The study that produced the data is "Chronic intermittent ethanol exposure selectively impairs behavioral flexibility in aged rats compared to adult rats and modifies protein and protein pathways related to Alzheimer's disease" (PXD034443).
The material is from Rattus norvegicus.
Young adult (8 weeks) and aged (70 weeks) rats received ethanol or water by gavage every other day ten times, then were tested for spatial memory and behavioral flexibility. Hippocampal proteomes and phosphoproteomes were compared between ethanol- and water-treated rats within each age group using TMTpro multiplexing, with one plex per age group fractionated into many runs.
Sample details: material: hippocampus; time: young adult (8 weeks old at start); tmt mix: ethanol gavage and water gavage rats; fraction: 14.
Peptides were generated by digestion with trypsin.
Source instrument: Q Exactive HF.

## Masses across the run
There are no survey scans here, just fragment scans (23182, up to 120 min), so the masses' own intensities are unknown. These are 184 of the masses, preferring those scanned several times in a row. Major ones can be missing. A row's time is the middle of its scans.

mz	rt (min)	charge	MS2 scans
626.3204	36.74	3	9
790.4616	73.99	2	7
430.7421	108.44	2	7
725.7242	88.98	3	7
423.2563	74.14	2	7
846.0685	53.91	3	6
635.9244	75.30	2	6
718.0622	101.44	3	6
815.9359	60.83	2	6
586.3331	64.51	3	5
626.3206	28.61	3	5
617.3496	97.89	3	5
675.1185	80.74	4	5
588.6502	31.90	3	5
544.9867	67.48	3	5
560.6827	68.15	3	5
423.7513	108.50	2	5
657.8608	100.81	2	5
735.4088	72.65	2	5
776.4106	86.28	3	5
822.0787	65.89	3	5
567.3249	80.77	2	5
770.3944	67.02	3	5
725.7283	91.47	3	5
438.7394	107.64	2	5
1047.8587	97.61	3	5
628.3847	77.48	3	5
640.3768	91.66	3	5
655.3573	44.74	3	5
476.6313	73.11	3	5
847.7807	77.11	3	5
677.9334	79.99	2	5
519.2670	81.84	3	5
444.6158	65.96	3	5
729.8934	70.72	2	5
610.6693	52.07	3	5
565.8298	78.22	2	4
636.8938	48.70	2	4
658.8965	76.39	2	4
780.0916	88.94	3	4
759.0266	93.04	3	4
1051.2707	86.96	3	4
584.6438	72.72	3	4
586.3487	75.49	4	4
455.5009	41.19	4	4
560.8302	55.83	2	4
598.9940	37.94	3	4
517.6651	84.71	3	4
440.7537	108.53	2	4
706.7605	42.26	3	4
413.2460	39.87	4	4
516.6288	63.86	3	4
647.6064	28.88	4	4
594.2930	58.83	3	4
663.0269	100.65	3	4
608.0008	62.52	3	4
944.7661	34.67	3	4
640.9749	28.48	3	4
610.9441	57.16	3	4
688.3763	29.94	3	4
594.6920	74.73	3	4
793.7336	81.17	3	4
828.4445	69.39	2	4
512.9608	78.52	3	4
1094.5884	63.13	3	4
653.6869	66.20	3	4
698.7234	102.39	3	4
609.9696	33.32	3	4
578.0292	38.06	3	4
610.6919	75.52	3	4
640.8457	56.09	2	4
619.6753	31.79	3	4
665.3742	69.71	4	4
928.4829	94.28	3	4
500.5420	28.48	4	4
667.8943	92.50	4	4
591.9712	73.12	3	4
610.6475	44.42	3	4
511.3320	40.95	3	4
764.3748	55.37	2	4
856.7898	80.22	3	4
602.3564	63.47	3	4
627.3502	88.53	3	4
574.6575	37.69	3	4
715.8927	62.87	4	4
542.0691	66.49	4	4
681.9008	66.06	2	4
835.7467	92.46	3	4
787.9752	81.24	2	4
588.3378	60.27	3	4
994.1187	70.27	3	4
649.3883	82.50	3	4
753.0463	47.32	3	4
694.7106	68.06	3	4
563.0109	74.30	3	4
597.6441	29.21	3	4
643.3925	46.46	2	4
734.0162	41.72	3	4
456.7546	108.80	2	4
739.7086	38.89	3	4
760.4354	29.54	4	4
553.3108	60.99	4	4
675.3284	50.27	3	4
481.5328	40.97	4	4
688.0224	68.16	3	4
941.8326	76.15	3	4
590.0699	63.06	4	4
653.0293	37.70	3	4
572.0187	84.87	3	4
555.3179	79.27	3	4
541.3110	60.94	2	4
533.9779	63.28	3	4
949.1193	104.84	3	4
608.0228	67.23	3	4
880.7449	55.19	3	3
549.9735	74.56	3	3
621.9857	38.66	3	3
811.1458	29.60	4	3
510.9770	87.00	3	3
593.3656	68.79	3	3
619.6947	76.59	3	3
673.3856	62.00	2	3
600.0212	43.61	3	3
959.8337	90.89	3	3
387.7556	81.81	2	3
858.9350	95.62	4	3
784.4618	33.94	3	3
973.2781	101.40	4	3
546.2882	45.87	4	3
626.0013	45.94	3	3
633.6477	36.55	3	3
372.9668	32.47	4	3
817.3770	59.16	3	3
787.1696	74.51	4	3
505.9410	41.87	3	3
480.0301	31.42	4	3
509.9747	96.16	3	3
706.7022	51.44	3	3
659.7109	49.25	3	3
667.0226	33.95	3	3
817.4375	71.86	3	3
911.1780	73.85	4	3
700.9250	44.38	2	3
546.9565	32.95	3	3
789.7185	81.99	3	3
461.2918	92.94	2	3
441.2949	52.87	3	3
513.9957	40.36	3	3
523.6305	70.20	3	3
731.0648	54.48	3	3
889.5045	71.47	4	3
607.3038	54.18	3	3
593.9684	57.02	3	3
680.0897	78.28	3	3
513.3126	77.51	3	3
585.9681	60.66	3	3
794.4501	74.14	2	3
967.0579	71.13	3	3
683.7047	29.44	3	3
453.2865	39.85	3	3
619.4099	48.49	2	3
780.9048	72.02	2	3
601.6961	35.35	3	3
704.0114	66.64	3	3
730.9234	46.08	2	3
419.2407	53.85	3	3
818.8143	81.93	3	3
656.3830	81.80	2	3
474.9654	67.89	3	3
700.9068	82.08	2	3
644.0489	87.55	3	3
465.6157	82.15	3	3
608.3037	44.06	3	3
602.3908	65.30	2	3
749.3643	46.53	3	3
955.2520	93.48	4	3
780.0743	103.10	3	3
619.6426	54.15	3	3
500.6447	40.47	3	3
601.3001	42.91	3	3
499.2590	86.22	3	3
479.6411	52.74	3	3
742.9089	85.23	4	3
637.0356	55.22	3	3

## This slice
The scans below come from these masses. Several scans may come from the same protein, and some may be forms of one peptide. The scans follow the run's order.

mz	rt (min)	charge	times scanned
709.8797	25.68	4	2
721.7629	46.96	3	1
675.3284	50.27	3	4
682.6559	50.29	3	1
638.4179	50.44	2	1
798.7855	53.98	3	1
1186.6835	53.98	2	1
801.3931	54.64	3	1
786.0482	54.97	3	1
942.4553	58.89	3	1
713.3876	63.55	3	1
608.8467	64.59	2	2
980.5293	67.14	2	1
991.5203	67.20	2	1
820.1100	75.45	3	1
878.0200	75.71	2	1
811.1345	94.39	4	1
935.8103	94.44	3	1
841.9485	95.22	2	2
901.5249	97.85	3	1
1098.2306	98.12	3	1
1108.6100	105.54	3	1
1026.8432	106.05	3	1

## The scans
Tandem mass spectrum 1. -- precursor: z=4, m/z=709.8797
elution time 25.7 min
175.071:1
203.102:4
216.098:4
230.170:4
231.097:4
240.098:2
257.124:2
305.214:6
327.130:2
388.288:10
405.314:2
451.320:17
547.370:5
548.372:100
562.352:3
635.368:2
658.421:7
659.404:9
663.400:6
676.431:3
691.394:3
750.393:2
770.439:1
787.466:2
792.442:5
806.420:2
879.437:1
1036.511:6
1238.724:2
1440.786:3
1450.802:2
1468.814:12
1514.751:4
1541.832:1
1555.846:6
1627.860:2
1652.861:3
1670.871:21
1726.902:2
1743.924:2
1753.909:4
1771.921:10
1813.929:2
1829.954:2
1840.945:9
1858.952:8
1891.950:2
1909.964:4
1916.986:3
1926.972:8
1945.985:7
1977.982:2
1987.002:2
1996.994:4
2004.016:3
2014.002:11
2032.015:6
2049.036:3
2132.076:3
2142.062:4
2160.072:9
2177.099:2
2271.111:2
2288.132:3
Possible peptides:
1. [+304.2071]-ARAHTHTHTHTHTHTEQPK[+304.2071]: 0.90
Protein: RCG45496 (rCG_45496, A6JUA5)
Peak identities:
  548.372 y_2
  451.320 y_1
  2014.002 b_15-H2O
  659.404 y_3-NH3
  1840.945 y_13-H2O
  1858.952 y_13
  658.421 y_3-H2O
  305.214 intact tag
  2032.015 b_15
  203.102 internal-TE-CO
  231.097 internal-TE
  2288.132 y_17-NH3
  676.431 y_3
  2271.111 b_17-H2O
  787.466 y_4-H2O
  1977.982 y_14-H2O
  879.437 y_12 2+

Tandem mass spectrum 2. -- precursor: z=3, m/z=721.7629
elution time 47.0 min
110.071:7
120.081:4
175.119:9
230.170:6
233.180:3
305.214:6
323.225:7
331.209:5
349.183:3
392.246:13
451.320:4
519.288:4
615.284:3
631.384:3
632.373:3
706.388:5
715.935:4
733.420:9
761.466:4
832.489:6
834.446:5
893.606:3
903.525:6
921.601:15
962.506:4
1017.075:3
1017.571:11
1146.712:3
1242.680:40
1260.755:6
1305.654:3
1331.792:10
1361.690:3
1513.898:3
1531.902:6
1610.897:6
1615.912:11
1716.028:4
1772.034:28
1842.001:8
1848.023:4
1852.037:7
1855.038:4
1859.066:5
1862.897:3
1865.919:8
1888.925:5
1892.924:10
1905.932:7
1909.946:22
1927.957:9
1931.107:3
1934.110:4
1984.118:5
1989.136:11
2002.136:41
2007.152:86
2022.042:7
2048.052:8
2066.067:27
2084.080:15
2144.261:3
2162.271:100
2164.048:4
Possible peptides:
1. [+304.2071]-SPK[+304.2071]PQNAVTIAVSSR: 0.99
Protein: 5'-nucleotidase, cytosolic IA (Nt5c1a, D3ZVD3)
Peak identities:
  1242.680 y_12
  1772.034 y_14
  921.601 b_3
  392.246 b_1
  1017.571 y_10
  1331.792 b_7
  175.119 y_1
  733.420 y_7
  1531.902 b_9
  1260.755 b_6
  832.489 y_8
  903.525 y_9
  305.214 intact tag
  715.935 b_8 2+
  1716.028 b_11
  519.288 y_5
  1513.898 b_9-H2O
  1146.712 b_5
  349.183 y_3
  632.373 y_6
  893.606 a_3

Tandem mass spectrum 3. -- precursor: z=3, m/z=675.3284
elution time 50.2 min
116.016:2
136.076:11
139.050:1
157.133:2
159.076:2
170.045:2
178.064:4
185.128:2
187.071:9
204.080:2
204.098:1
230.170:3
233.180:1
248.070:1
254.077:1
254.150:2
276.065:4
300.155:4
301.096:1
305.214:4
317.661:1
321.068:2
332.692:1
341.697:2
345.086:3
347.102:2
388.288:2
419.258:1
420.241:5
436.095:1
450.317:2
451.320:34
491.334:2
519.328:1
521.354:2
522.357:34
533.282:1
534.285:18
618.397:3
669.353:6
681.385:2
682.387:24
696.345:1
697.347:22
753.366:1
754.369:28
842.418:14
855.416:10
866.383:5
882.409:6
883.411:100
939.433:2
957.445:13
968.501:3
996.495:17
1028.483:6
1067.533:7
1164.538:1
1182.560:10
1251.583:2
Possible peptides:
1. [+304.2071]-DNYGELADC[+57.0215]C[+57.0215]AK[+304.2071]: 0.99
Protein: Albumin (Alb, P02770)
Peak identities:
  883.411 b_5
  522.357 y_2
  451.320 y_1
  754.369 b_4
  682.387 y_3
  697.347 b_3
  534.285 b_2
  996.495 b_6
  842.418 y_4
  957.445 y_5
  136.076 Y immonium
  855.416 a_5
  1182.560 b_8
  187.071 internal-GE
  1067.533 b_7
  1028.483 y_6
  669.353 a_3
  420.241 b_1
  866.383 b_5-NH3
  300.155 internal-GEL
  276.065 internal-DC[+57.0215]
  305.214 intact tag
  968.501 a_6
  185.128 internal-LA
  341.697 y_3 2+
  347.102 internal-ADC[+57.0215]
  321.068 internal-C[+57.0215]C[+57.0215]
  939.433 y_5-H2O
  157.133 internal-LA-CO
  159.076 internal-GE-CO
  436.095 internal-DC[+57.0215]C[+57.0215]
  248.070 internal-DC[+57.0215]-CO

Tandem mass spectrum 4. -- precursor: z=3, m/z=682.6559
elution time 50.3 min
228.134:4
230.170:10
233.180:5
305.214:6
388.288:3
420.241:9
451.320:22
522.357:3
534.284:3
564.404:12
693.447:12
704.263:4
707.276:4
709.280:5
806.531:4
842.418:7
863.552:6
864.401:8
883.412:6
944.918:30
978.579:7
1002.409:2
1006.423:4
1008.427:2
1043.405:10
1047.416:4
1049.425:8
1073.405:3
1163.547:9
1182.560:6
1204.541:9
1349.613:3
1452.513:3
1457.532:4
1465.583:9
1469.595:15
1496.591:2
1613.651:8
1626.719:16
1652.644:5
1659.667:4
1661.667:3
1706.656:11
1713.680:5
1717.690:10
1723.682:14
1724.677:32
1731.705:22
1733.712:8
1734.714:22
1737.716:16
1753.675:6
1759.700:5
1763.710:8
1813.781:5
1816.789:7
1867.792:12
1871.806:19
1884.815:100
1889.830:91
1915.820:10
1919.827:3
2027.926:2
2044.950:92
Possible peptides:
1. [+304.2071]-DNYGELADC[+57.0215]C[+57.0215]AK[+304.2071] with a sodium ion in place of a proton (+21.982 Da); the site is not settled: 0.40
Protein: Albumin (Alb, P02770), if the peptide is right
Peak identities:
  451.320 y_1
  1626.719 y_11
  1204.541 b_8
  420.241 b_1
  1163.547 y_7
  842.418 y_4
  883.412 b_5
  305.214 intact tag
  1349.613 y_9
  522.357 y_2
  534.284 b_2

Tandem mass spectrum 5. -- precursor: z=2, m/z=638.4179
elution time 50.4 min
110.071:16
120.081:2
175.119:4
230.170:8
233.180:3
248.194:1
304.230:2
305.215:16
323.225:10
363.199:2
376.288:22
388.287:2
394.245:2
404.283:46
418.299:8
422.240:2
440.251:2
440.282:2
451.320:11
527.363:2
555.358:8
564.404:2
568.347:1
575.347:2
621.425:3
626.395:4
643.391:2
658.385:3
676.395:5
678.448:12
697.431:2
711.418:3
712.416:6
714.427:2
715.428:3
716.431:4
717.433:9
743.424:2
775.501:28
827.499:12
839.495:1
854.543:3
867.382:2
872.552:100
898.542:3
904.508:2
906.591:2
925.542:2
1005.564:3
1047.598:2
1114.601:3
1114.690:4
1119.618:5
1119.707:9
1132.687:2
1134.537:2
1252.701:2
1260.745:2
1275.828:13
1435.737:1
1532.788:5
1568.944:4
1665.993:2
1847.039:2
Possible peptides:
1. [+304.2071]-VPPGGLK[+304.2071]: 0.99
Protein: Coronin-7 (Coro7, O35828)
Peak identities:
  872.552 y_6
  404.283 b_1
  775.501 y_5
  376.288 a_1
  305.215 intact tag
  1275.828 precursor
  678.448 y_4
  451.320 y_1
  621.425 y_3
  422.240 internal-PPGGL
  564.404 y_2

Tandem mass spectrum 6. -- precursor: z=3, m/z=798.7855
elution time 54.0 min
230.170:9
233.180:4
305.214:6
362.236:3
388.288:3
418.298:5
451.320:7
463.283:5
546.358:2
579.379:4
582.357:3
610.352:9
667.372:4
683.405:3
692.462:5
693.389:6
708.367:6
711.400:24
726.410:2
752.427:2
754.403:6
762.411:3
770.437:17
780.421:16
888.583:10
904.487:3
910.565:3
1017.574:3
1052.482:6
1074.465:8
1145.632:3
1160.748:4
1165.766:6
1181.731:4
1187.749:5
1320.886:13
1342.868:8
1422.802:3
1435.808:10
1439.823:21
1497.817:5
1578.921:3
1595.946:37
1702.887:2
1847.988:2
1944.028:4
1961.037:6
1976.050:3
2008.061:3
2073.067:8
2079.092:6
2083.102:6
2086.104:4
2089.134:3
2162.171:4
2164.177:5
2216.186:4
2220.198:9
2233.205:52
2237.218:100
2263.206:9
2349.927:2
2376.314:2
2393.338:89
Possible peptides:
1. [+304.2071]-LQAC[+57.0215]C[+57.0215]DK[+304.2071]PVLQK[+304.2071] plus a sodium ion in place of a proton (+21.982 Da), site not determined: 0.40
Protein: Albumin (Alb, P02770), if the peptide is right
Peak identities:
  1320.886 y_6
  888.583 y_5
  1074.465 b_6
  451.320 y_1
  305.214 intact tag
  692.462 y_3
  418.298 b_1
  579.379 y_2
  1944.028 b_11
  546.358 b_2
  1702.887 b_9

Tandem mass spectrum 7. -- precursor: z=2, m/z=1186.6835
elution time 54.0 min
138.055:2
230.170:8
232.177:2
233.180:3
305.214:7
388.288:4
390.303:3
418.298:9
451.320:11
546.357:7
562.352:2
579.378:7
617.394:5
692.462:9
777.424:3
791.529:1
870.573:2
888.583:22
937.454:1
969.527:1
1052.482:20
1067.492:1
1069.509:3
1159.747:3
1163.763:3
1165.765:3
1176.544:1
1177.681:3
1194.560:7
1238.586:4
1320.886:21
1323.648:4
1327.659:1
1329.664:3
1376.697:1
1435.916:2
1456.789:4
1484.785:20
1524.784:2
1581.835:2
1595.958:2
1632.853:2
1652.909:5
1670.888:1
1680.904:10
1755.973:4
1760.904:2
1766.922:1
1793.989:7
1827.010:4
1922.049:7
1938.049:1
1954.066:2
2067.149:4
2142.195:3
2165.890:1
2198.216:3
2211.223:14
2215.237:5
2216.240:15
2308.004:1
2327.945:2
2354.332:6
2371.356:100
Possible peptides:
1. [+304.2071]-LQAC[+57.0215]C[+57.0215]DK[+304.2071]PVLQK[+304.2071]: 0.99
Protein: Albumin (Alb, P02770)
Peak identities:
  888.583 y_5
  1320.886 y_6
  1484.785 b_7
  1052.482 b_6
  451.320 y_1
  1680.904 b_9
  418.298 b_1
  692.462 y_3
  546.357 b_2
  579.378 y_2
  1793.989 b_10
  305.214 intact tag
  1922.049 b_11
  617.394 b_3
  1652.909 a_9
  1755.973 y_9
  1827.010 y_10
  1456.789 a_7
  390.303 a_1
  777.424 b_4
  1177.681 precursor-H2O 2+
  1435.916 y_7
  1581.835 b_8
  562.352 y_2-NH3
  937.454 b_5
  791.529 y_4
  969.527 y_11-NH3 2+
  1938.049 y_11-NH3

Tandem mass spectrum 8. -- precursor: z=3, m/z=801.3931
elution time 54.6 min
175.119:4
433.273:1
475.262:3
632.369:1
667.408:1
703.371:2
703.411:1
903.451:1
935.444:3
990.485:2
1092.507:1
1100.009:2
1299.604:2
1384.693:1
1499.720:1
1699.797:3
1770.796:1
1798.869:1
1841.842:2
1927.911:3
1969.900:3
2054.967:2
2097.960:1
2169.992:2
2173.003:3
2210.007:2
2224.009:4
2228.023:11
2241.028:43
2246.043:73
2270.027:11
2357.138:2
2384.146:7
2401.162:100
Possible peptides: unassigned

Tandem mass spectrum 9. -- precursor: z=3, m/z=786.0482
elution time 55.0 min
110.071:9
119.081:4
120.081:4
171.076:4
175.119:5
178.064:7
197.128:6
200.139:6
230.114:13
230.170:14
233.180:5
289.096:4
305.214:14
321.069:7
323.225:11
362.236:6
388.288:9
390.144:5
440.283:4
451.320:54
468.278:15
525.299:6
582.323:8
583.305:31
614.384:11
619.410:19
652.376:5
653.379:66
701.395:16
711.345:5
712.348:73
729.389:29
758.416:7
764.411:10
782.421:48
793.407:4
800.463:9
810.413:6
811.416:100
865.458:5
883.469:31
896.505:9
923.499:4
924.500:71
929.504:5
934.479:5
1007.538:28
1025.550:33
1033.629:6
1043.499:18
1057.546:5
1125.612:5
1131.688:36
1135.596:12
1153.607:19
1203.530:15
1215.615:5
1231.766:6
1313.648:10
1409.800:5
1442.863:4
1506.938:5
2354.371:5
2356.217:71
Possible peptides:
1. [+304.2071]-YN[+0.9840]EVLTQC[+57.0215]C[+57.0215]TESDK[+304.2071]: 0.99
Protein: Albumin (Alb, P02770)
Peak identities:
  811.416 b_4
  712.348 b_3
  924.500 b_5
  653.379 y_3
  451.320 y_1
  782.421 y_4
  1025.550 b_6
  883.469 y_5
  583.305 b_2
  1007.538 b_6-H2O
  1153.607 b_7
  1043.499 y_6
  468.278 b_1
  1203.530 y_7
  305.214 intact tag
  230.114 internal-TQ
  1135.596 b_7-H2O
  1313.648 b_8
  764.411 y_4-H2O
  896.505 a_5
  321.069 internal-C[+57.0215]C[+57.0215]
  865.458 y_5-H2O
  1125.612 a_7
  390.144 internal-TQC[+57.0215]
  440.283 a_1
  289.096 internal-QC[+57.0215]
  793.407 b_4-H2O

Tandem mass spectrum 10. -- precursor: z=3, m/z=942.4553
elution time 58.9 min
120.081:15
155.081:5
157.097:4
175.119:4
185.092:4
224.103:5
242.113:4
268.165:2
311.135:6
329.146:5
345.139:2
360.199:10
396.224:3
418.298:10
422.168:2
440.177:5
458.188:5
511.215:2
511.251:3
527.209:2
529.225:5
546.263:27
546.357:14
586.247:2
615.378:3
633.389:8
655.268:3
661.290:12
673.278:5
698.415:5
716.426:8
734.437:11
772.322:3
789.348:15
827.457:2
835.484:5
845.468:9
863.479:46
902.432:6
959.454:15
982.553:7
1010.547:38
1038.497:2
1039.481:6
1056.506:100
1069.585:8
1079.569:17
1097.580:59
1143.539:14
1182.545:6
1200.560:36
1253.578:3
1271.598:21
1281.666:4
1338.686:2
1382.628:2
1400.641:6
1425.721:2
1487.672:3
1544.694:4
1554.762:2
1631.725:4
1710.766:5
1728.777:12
Possible peptides:
1. [+304.2071]-LQSTEFSPSGSEAGSPGLQN[+0.9840]GEGQR: 0.99
Protein: Dematin actin binding protein (Dmtn, A0A8I6AT61)
Peak identities:
  1056.506 y_10
  1097.580 b_7
  863.479 b_5
  1010.547 b_6
  1200.560 y_12
  546.263 y_5
  1271.598 y_13
  1079.569 b_7-H2O
  120.081 F immonium
  789.348 y_7
  959.454 y_9
  1143.539 y_11
  546.357 b_2
  661.290 y_6
  1728.777 y_18
  734.437 b_4
  418.298 b_1
  360.199 y_3
  845.468 b_5-H2O
  716.426 b_4-H2O
  633.389 b_3
  1069.585 a_7
  982.553 a_6
  902.432 y_8
  1400.641 y_14
  1182.545 y_12-H2O
  1039.481 y_10-NH3
  835.484 a_5
  224.103 internal-PSG-H2O
  458.188 internal-PSGSE
  155.081 internal-PG
  529.225 internal-PSGSEA
  1710.766 y_18-H2O
  329.146 internal-SPSG
  175.119 y_1
  185.092 internal-SP
  1281.666 b_9
  1544.694 y_16
  242.113 internal-PSG
  157.097 internal-SP-CO
  1631.725 y_17
  511.251 internal-PGLQN[+0.9840]
  1487.672 y_15
  772.322 y_7-NH3
  1253.578 y_13-H2O
  615.378 b_3-H2O
  396.224 internal-PGLQ
  1554.762 b_12
  1425.721 b_11
  268.165 internal-PGL
  1338.686 b_10
  345.139 internal-GSEA
  1382.628 y_14-H2O
  1038.497 y_10-H2O

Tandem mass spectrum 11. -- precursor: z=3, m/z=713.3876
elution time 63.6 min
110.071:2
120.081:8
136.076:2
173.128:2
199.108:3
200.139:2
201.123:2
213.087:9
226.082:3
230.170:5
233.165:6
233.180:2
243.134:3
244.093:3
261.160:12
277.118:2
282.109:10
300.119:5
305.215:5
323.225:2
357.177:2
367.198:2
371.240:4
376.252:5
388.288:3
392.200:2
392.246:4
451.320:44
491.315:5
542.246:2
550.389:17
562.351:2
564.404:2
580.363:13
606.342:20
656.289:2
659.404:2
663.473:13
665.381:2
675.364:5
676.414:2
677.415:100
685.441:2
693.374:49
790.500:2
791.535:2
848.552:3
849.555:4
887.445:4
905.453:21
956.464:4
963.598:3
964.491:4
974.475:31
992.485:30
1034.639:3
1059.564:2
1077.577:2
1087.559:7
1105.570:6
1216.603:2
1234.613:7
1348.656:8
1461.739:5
Possible peptides:
1. [+304.2071]-SVDSPDSLENIPEK[+304.2071]: 0.99
Protein: Rho-related GTP-binding protein RhoB (Rhob, P62747)
Peak identities:
  677.415 y_3
  693.374 b_4
  451.320 y_1
  974.475 b_7-H2O
  992.485 b_7
  905.453 b_6
  606.342 b_3
  580.363 y_2
  282.109 internal-DSP-H2O
  213.087 internal-PD
  1348.656 b_10
  1087.559 b_8-H2O
  1234.613 b_9
  1105.570 b_8
  675.364 b_4-H2O
  300.119 internal-DSP
  491.315 b_2
  305.215 intact tag
  1461.739 b_11
  964.491 a_7
  392.246 b_1
  887.445 b_6-H2O
  226.082 internal-EN-H2O
  243.134 internal-LE
  244.093 internal-EN
  357.177 internal-LEN
  173.128 internal-SL-CO
  659.404 y_3-H2O
  542.246 internal-PDSLE
  790.500 y_4
  562.351 y_2-H2O
  201.123 internal-SL
  665.381 a_4
  1077.577 a_8
  1216.603 b_9-H2O
  656.289 internal-PDSLEN

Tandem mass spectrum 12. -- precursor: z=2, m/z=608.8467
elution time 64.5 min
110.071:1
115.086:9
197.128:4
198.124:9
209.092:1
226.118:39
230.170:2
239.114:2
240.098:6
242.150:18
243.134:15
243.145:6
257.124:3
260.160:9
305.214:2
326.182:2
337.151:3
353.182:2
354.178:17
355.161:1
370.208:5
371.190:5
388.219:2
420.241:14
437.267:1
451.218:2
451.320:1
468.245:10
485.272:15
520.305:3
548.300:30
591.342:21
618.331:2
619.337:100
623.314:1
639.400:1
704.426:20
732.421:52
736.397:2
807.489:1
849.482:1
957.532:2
Possible peptides:
1. [+304.2071]-DQAIPQQL: 0.99
Protein: Stum, mechanosensory transduction mediator homolog (Stum, A0ABK0LZH3)
Peak identities:
  619.337 b_3
  732.421 b_4
  226.118 internal-PQ
  548.300 b_2
  591.342 a_3
  704.426 a_4
  242.150 y_2-H2O
  354.178 internal-PQQ
  485.272 y_4
  243.134 y_2-NH3
  420.241 b_1
  468.245 y_4-NH3
  260.160 y_2
  198.124 internal-PQ-CO
  370.208 y_3-H2O
  371.190 y_3-NH3
  520.305 a_2
  257.124 internal-QQ
  957.532 b_6
  305.214 intact tag
  388.219 y_3

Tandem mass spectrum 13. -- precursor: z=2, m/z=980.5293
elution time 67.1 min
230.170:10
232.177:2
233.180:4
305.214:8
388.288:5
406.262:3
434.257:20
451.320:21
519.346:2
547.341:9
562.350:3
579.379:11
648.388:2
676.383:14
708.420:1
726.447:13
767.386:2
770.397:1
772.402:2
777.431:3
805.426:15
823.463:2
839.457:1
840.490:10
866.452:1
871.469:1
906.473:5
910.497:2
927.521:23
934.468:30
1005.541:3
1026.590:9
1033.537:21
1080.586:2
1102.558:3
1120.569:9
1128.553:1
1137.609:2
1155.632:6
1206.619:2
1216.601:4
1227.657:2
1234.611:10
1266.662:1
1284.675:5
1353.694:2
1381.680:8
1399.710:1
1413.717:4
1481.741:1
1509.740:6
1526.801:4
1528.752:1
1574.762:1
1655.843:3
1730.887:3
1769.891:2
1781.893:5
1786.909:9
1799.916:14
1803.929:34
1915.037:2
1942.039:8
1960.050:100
Possible peptides:
1. [+304.2071]-ELEEEVSNFQK[+304.2071]: 0.99
Protein: Septin-11 (Septin11, B3GNI6)
Peak identities:
  1960.050 precursor
  934.468 b_5
  927.521 y_5
  1033.537 b_6
  451.320 y_1
  434.257 b_1
  805.426 b_4
  676.383 b_3
  726.447 y_3
  579.379 y_2
  1234.611 b_8
  840.490 y_4
  547.341 b_2
  1120.569 b_7
  1026.590 y_6
  1381.680 b_9
  305.214 intact tag
  1155.632 y_7
  1509.740 b_10
  1284.675 y_8
  906.473 a_5
  1216.601 b_8-H2O
  1526.801 y_10
  1413.717 y_9
  406.262 a_1
  1005.541 a_6
  1102.558 b_7-H2O
  777.431 a_4
  562.350 y_2-NH3
  648.388 a_3
  1353.694 a_9
  910.497 y_5-NH3
  519.346 a_2
  1206.619 a_8
  823.463 y_4-NH3
  1266.662 y_8-H2O
  1481.741 a_10

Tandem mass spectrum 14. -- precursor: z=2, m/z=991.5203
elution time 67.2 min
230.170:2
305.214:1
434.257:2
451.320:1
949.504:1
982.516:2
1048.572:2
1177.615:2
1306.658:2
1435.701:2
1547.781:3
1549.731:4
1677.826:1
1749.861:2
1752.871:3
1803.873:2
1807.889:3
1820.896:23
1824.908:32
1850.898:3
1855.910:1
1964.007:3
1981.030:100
Possible peptides: unidentified

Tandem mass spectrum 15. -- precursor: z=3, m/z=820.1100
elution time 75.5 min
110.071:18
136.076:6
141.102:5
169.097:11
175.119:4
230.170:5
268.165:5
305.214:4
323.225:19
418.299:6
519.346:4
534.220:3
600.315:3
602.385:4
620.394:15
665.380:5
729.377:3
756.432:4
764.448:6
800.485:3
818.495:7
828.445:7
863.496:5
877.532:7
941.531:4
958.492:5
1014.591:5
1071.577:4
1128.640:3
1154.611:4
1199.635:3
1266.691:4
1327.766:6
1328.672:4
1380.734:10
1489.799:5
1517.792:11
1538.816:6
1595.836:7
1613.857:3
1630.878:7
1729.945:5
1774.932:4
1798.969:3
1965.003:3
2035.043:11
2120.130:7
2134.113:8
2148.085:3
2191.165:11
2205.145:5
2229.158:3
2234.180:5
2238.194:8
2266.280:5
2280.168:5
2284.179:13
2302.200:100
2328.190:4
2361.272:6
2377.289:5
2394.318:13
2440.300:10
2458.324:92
Possible peptides: not identified

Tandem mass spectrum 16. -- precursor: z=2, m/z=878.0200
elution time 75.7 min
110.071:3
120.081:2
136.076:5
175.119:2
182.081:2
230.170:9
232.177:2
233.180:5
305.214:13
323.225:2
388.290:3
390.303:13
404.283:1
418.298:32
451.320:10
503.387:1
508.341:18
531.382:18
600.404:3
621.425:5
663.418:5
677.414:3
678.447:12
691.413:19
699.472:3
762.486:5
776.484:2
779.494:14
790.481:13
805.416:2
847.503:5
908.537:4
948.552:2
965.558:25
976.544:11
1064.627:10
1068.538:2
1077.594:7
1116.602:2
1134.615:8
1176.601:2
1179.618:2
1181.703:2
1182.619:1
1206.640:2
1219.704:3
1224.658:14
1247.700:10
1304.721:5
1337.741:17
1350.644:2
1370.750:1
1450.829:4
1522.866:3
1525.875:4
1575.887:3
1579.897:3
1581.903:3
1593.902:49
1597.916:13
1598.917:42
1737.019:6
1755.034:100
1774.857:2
Possible peptides:
1. [+304.2071]-ILC[+57.0215]VGETGIGK[+304.2071]: 0.65
2. [+304.2071]-ILC[+57.0215]VGETGLGK[+304.2071]: 0.35
Protein: Septin-11 (Septin11, B3GNI6) (or a close relative)
Peak identities for the leading candidate:
  1755.034 precursor
  418.298 b_1
  965.558 y_7
  691.413 b_3
  508.341 y_2
  531.382 b_2
  1337.741 y_10
  779.494 y_5
  1224.658 y_9
  790.481 b_4
  390.303 a_1
  305.214 intact tag
  678.447 y_4
  976.544 b_6
  1064.627 y_8
  1247.700 b_9
  451.320 y_1
  1134.615 b_8
  1077.594 b_7
  621.425 y_3
  847.503 b_5
  1304.721 b_10
  663.418 a_3
  762.486 a_4
  908.537 y_6
  1219.704 a_9
  948.552 a_6
  1206.640 y_9-H2O
  1116.602 b_8-H2O
  503.387 a_2

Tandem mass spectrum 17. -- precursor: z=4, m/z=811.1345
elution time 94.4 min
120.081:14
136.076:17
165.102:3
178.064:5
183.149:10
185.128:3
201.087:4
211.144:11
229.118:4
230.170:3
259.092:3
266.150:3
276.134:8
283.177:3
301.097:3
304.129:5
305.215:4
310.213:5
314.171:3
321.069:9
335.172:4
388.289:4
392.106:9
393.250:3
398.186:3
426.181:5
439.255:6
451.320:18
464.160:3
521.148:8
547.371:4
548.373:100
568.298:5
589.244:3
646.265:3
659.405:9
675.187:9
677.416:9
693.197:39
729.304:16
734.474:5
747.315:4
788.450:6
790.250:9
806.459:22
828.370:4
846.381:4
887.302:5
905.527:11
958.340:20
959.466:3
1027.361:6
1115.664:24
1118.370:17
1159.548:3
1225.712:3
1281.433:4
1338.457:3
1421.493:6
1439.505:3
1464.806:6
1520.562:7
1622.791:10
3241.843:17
Possible peptides:
1. C[+57.0215]C[+57.0215]AEGDPPAC[+57.0215]YGTVLAEFQPLVEEPK[+304.2071]: 0.99
Protein: Albumin (Alb, P02770)
Peak identities:
  548.373 y_2
  693.197 b_6
  1115.664 y_7
  806.459 y_4
  958.340 b_9
  451.320 y_1
  136.076 Y immonium
  1118.370 b_10
  120.081 F immonium
  211.144 internal-PL
  905.527 y_5
  183.149 internal-PL-CO
  321.069 b_2
  790.250 b_7
  677.416 y_3
  659.405 y_3-H2O
  392.106 b_3
  675.187 b_6-H2O
  521.148 b_4
  276.134 internal-FQ
  1520.562 b_14-H2O
  1421.493 b_13-H2O
  788.450 y_4-H2O
  439.255 internal-PLVE
  426.181 internal-PPAC[+57.0215]
  887.302 b_8
  310.213 internal-PLV
  568.298 internal-PLVEE
  201.087 internal-AE
  305.215 intact tag
  229.118 internal-VE
  1281.433 b_11
  1439.505 b_13
  266.150 internal-PPA
  314.171 internal-LAE
  185.128 internal-LA
  1338.457 b_12
  646.265 internal-PPAC[+57.0215]YG
  1225.712 y_8-H2O
  589.244 internal-PPAC[+57.0215]Y
  259.092 internal-EE

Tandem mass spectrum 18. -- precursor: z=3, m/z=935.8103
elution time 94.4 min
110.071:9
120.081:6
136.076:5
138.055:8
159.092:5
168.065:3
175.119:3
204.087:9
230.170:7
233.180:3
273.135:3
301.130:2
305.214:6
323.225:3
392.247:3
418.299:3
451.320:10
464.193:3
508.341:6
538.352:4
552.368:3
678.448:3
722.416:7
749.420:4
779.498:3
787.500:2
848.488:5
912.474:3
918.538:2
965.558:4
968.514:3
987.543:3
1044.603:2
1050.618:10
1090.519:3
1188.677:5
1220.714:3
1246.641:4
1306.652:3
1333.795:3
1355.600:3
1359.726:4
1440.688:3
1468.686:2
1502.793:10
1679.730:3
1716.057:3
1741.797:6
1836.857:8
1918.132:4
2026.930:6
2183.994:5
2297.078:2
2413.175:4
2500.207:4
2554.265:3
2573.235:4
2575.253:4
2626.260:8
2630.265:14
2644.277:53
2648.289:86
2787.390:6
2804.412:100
Possible peptides:
1. [+304.2071]-STSQGFC[+57.0215]FNILC[+57.0215]VGETGIGK[+304.2071] and a sodium ion in place of a proton (+21.982 Da), position not fixed by the fragments: 0.40
Protein: Septin-11 (Septin11, B3GNI6), if the peptide is right
Peak identities:
  451.320 y_1
  508.341 y_2
  305.214 intact tag
  2026.930 b_15
  120.081 F immonium
  1359.726 y_10
  1246.641 y_9
  779.498 y_5
  678.448 y_4
  392.247 b_1
  987.543 y_7
  912.474 b_6

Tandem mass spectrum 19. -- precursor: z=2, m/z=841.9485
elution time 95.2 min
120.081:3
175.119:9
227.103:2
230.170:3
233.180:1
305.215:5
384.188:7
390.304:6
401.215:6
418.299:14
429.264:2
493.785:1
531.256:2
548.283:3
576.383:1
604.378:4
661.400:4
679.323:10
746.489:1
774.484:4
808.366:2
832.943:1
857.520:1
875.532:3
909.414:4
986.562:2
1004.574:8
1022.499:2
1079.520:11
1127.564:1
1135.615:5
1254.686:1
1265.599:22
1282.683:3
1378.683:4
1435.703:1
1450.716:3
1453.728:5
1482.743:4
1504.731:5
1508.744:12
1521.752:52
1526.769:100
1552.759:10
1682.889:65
Possible peptides:
1. [+304.2071]-LWGLTEMFPER: 0.99
Protein: Mitochondrial import receptor subunit TOM22 homolog (Tomm22, Q75Q41)
Peak identities:
  1682.889 precursor
  1265.599 y_10
  418.299 b_1
  1079.520 y_9
  679.323 y_5
  175.119 y_1
  1004.574 b_6
  384.188 y_3-NH3
  390.304 a_1
  401.215 y_3
  1135.615 b_7
  305.215 intact tag
  774.484 b_4
  661.400 b_3
  604.378 b_2
  909.414 y_7
  1282.683 b_8
  548.283 y_4
  120.081 F immonium
  875.532 b_5
  1022.499 y_8
  808.366 y_6
  986.562 b_6-H2O
  531.256 y_4-NH3
  1254.686 a_8
  746.489 a_4
  832.943 precursor-H2O 2+
  576.383 a_2
  857.520 b_5-H2O

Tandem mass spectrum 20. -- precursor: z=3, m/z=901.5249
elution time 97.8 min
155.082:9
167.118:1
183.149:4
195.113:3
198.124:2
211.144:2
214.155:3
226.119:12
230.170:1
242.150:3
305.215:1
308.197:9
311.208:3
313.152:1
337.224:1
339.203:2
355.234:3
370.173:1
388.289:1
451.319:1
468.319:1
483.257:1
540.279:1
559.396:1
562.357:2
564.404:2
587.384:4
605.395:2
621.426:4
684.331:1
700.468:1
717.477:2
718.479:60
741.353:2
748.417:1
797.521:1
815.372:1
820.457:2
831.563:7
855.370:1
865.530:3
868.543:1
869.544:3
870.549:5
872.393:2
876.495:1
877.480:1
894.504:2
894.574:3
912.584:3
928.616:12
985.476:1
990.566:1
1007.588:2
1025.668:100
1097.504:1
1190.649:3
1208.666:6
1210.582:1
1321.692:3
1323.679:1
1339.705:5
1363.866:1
Possible peptides:
1. QILLGPNTGLSGGMPGALPPLPGK[+304.2071]I: 0.99
Protein: Mitochondrial import receptor subunit TOM22 homolog (Tomm22, Q75Q41)
Peak identities:
  1025.668 y_7
  718.479 y_4
  226.119 internal-PGA
  928.616 y_6
  308.197 internal-LPP
  155.082 internal-GP
  831.563 y_5
  1208.666 b_13
  1339.705 b_14
  621.426 y_3
  587.384 internal-PGK[+304.2071]
  183.149 internal-LP-CO
  894.574 internal-PPLPGK[+304.2071]
  355.234 b_3
  195.113 internal-PP
  1321.692 b_14-H2O
  242.150 b_2
  1190.649 b_13-H2O
  214.155 a_2
  605.395 y_9 2+
  564.404 y_2
  211.144 internal-LP
  1007.588 b_10
  894.504 b_9
  339.203 internal-PGAL
  820.457 b_8-NH3
  370.173 internal-GPNT
  797.521 internal-PLPGK[+304.2071]
  167.118 internal-PP-CO
  700.468 y_4-H2O
  876.495 b_9-H2O
  1363.866 y_11
  483.257 internal-PNTGL
  468.319 b_4
  305.215 intact tag
  990.566 b_10-NH3
  337.224 b_3-H2O
  313.152 internal-PNT
  877.480 b_9-NH3

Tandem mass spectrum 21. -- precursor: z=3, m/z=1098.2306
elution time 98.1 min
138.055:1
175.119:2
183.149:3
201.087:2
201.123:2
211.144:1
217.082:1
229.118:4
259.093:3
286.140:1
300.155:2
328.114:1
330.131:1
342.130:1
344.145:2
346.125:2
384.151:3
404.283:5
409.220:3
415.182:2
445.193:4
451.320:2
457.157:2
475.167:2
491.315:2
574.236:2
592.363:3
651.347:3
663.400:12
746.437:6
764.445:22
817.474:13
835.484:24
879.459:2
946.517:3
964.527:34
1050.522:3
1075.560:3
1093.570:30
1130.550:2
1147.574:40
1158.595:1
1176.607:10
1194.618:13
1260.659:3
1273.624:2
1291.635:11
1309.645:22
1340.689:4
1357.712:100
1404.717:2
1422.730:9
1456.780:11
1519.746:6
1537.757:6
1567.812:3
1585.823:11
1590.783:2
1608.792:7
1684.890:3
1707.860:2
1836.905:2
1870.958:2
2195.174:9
Possible peptides:
1. [+304.2071]-VSTATAEETDIDAVEVPLPGNDILEFSR: 0.99
Protein: Carboxyl-terminal PDZ ligand of neuronal nitric oxide synthase protein (Nos1ap, O54960)
Peak identities:
  1357.712 y_12
  1147.574 y_10
  964.527 b_7
  1093.570 b_8
  835.484 b_6
  1309.645 b_10
  764.445 b_5
  1194.618 b_9
  817.474 b_6-H2O
  663.400 b_4
  1291.635 b_10-H2O
  1585.823 y_14
  1456.780 y_13
  1176.607 b_9-H2O
  1422.730 b_11
  1608.792 b_13
  1519.746 b_12-H2O
  746.437 b_5-H2O
  1537.757 b_12
  404.283 b_1
  229.118 internal-DI
  445.193 internal-TDID
  1340.689 y_12-NH3
  409.220 y_3
  592.363 b_3
  183.149 internal-PL-CO
  1260.659 y_11
  651.347 y_5
  384.151 internal-PGND
  1050.522 y_9
  259.093 internal-EE
  1075.560 b_8-H2O
  1567.812 y_14-H2O
  946.517 b_7-H2O
  1684.890 y_15
  1590.783 b_13-H2O
  1836.905 b_15
  346.125 internal-ETD
  300.155 internal-IDA
  201.087 internal-AE
  491.315 b_2
  415.182 internal-DIDA
  1130.550 y_10-NH3
  879.459 y_7
  475.167 internal-EETD
  201.123 internal-DI-CO
  1404.717 b_11-H2O
  1707.860 b_14
  1870.958 y_17
  344.145 internal-DID
  175.119 y_1
  211.144 internal-PL
  330.131 internal-AEE
  328.114 internal-ETD-H2O
  286.140 internal-DAV
  217.082 internal-TD

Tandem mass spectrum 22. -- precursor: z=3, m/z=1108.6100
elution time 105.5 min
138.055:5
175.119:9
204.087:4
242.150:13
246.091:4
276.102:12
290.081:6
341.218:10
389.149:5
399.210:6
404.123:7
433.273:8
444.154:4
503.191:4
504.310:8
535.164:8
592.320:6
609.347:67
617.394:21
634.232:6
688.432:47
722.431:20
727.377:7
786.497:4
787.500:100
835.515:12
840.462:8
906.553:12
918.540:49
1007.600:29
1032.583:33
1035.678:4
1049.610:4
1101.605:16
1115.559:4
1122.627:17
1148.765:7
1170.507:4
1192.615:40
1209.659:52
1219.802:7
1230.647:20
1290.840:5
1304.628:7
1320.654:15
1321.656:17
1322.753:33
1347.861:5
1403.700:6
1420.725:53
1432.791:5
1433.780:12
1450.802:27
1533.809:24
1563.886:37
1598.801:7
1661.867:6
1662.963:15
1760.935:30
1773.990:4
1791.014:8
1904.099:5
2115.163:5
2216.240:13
Possible peptides:
1. [+304.2071]-QALAVMNC[+57.0215]EVLQVLQLSDTAIIPISHR: 0.99
Protein: Coronin-7 (Coro7, O35828)
Peak identities:
  787.500 b_5
  609.347 y_5
  1420.725 b_10
  1209.659 y_11
  918.540 b_6
  688.432 b_4
  1192.615 b_8
  1563.886 y_14
  1032.583 b_7
  1322.753 y_12
  1760.935 b_13
  1007.600 y_9
  1450.802 y_13
  1533.809 b_11
  617.394 b_3
  722.431 y_6
  1122.627 y_10
  1321.656 b_9
  1662.963 y_15
  242.150 internal-LQ
  906.553 y_8
  835.515 y_7
  1433.780 y_13-NH3
  341.218 internal-VLQ
  175.119 y_1
  535.164 internal-MNC[+57.0215]E
  433.273 b_1
  1791.014 y_16
  504.310 b_2
  1304.628 b_9-NH3
  404.123 internal-NC[+57.0215]E
  1403.700 b_10-NH3
  290.081 internal-C[+57.0215]E
  399.210 y_3
  1661.867 b_12
  592.320 y_5-NH3
  1904.099 y_17
  2115.163 b_16
  1432.791 y_13-H2O
  389.149 internal-C[+57.0215]EV
  503.191 internal-NC[+57.0215]EV
  1773.990 y_16-NH3
  246.091 internal-MN

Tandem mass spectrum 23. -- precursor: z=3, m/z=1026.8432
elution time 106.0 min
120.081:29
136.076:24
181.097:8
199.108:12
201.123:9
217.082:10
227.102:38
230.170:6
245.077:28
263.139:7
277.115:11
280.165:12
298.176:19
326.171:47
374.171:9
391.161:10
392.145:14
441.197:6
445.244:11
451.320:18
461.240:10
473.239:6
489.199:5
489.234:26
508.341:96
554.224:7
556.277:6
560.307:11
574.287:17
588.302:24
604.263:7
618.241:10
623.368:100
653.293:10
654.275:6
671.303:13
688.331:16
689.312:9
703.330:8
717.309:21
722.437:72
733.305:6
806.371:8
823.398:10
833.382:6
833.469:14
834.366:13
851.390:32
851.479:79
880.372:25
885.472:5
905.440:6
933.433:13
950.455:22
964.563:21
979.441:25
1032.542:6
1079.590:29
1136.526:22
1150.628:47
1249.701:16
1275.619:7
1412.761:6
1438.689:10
Possible peptides:
1. DEFPEVYVPTVFENYVADIEVDGK[+304.2071]: 0.99
Protein: Rho-related GTP-binding protein RhoB (Rhob, P62747)
Peak identities:
  623.368 y_3
  508.341 y_2
  851.479 y_5
  722.437 y_4
  326.171 internal-PEV
  1150.628 y_8
  227.102 internal-PE
  1079.590 y_7
  120.081 F immonium
  245.077 b_2
  489.234 internal-PEVY
  979.441 b_8
  880.372 b_7
  136.076 Y immonium
  588.302 internal-PEVYV
  964.563 y_6
  717.309 b_6
  298.176 internal-VPT
  451.320 y_1
  574.287 internal-PTVFE
  688.331 internal-PTVFEN
  1249.701 y_9
  392.145 b_3
  833.469 y_5-H2O
  199.108 internal-PT
  280.165 internal-VPT-H2O
  445.244 internal-PTVF
  618.241 b_5
  391.161 internal-FEN
  461.240 internal-YVPT
  217.082 a_2
  201.123 internal-TV
  374.171 internal-EFP
  689.312 a_6
  181.097 internal-PT-H2O
  554.224 internal-FENY
  263.139 internal-VY
  1412.761 y_10
  473.239 internal-FPEV
  489.199 b_4

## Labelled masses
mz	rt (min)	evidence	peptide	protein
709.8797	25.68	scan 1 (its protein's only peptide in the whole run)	[+304.2071]-ARAHTHTHTHTHTHTEQPK[+304.2071]	RCG45496 (A6JUA5) (rests on one peptide)
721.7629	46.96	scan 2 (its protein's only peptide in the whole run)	[+304.2071]-SPK[+304.2071]PQNAVTIAVSSR	Nt5c1a (rests on one peptide)
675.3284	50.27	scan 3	[+304.2071]-DNYGELADC[+57.0215]C[+57.0215]AK[+304.2071]	Alb
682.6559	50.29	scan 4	[+304.2071]-DNYGELADC[+57.0215]C[+57.0215]AK[+304.2071] and a sodium ion in place of a proton (+21.982 Da), position not fixed by the fragments (only a guess)	Alb, if the peptide is right
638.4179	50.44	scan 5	[+304.2071]-VPPGGLK[+304.2071]	Coro7
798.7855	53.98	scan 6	[+304.2071]-LQAC[+57.0215]C[+57.0215]DK[+304.2071]PVLQK[+304.2071] with a sodium ion in place of a proton (+21.982 Da) (unlocalised) (only a guess)	Alb, if the peptide is right
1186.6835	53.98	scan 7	[+304.2071]-LQAC[+57.0215]C[+57.0215]DK[+304.2071]PVLQK[+304.2071]	Alb
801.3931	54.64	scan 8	not assigned	-
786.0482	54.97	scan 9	[+304.2071]-YN[+0.9840]EVLTQC[+57.0215]C[+57.0215]TESDK[+304.2071]	Alb
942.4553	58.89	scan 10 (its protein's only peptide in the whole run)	[+304.2071]-LQSTEFSPSGSEAGSPGLQN[+0.9840]GEGQR	Dmtn (rests on one peptide)
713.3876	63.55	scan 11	[+304.2071]-SVDSPDSLENIPEK[+304.2071]	Rhob
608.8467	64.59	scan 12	[+304.2071]-DQAIPQQL	Stum
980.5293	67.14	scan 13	[+304.2071]-ELEEEVSNFQK[+304.2071]	Septin11
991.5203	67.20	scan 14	not assigned	-
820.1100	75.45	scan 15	not assigned	-
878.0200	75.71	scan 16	[+304.2071]-ILC[+57.0215]VGETGIGK[+304.2071] (I or L uncertain)	Septin11 (or a close relative)
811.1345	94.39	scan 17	C[+57.0215]C[+57.0215]AEGDPPAC[+57.0215]YGTVLAEFQPLVEEPK[+304.2071]	Alb
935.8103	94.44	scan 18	[+304.2071]-STSQGFC[+57.0215]FNILC[+57.0215]VGETGIGK[+304.2071] and a sodium ion in place of a proton (+21.982 Da), position not fixed by the fragments (only a guess)	Septin11, if the peptide is right
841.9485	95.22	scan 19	[+304.2071]-LWGLTEMFPER	Tomm22
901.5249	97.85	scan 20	QILLGPNTGLSGGMPGALPPLPGK[+304.2071]I	Tomm22
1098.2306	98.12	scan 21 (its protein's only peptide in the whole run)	[+304.2071]-VSTATAEETDIDAVEVPLPGNDILEFSR	Nos1ap (rests on one peptide)
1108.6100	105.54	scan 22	[+304.2071]-QALAVMNC[+57.0215]EVLQVLQLSDTAIIPISHR	Coro7
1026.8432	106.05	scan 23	DEFPEVYVPTVFENYVADIEVDGK[+304.2071]	Rhob

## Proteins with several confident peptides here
- Scans 3, 7, 9 and 17: 4 peptides of Albumin (Alb, P02770). These scans cover residues 106-117, 185-198, 299-310 and 384-409 of its 608 residues. Scans 4 and 6 may belong here too.
- Scans 5 and 22: 2 peptides of Coronin-7 (Coro7, O35828). These scans cover residues 318-344 and 571-577 of its 922 residues.
- Scans 11 and 23: 2 peptides of Rho-related GTP-binding protein RhoB (Rhob, P62747). These scans cover residues 28-51 and 85-98 of its 196 residues.
- Scans 13 and 16: 2 peptides of Septin-11 (Septin11, B3GNI6). These scans cover residues 44-54 and 387-397 of its 431 residues. 1 of the peptides could also come from a close relative. Scan 18 may belong here too.
- Scans 19 and 20: 2 peptides of Mitochondrial import receptor subunit TOM22 homolog (Tomm22, Q75Q41). These scans cover residues 48-58 and 118-142 of its 142 residues.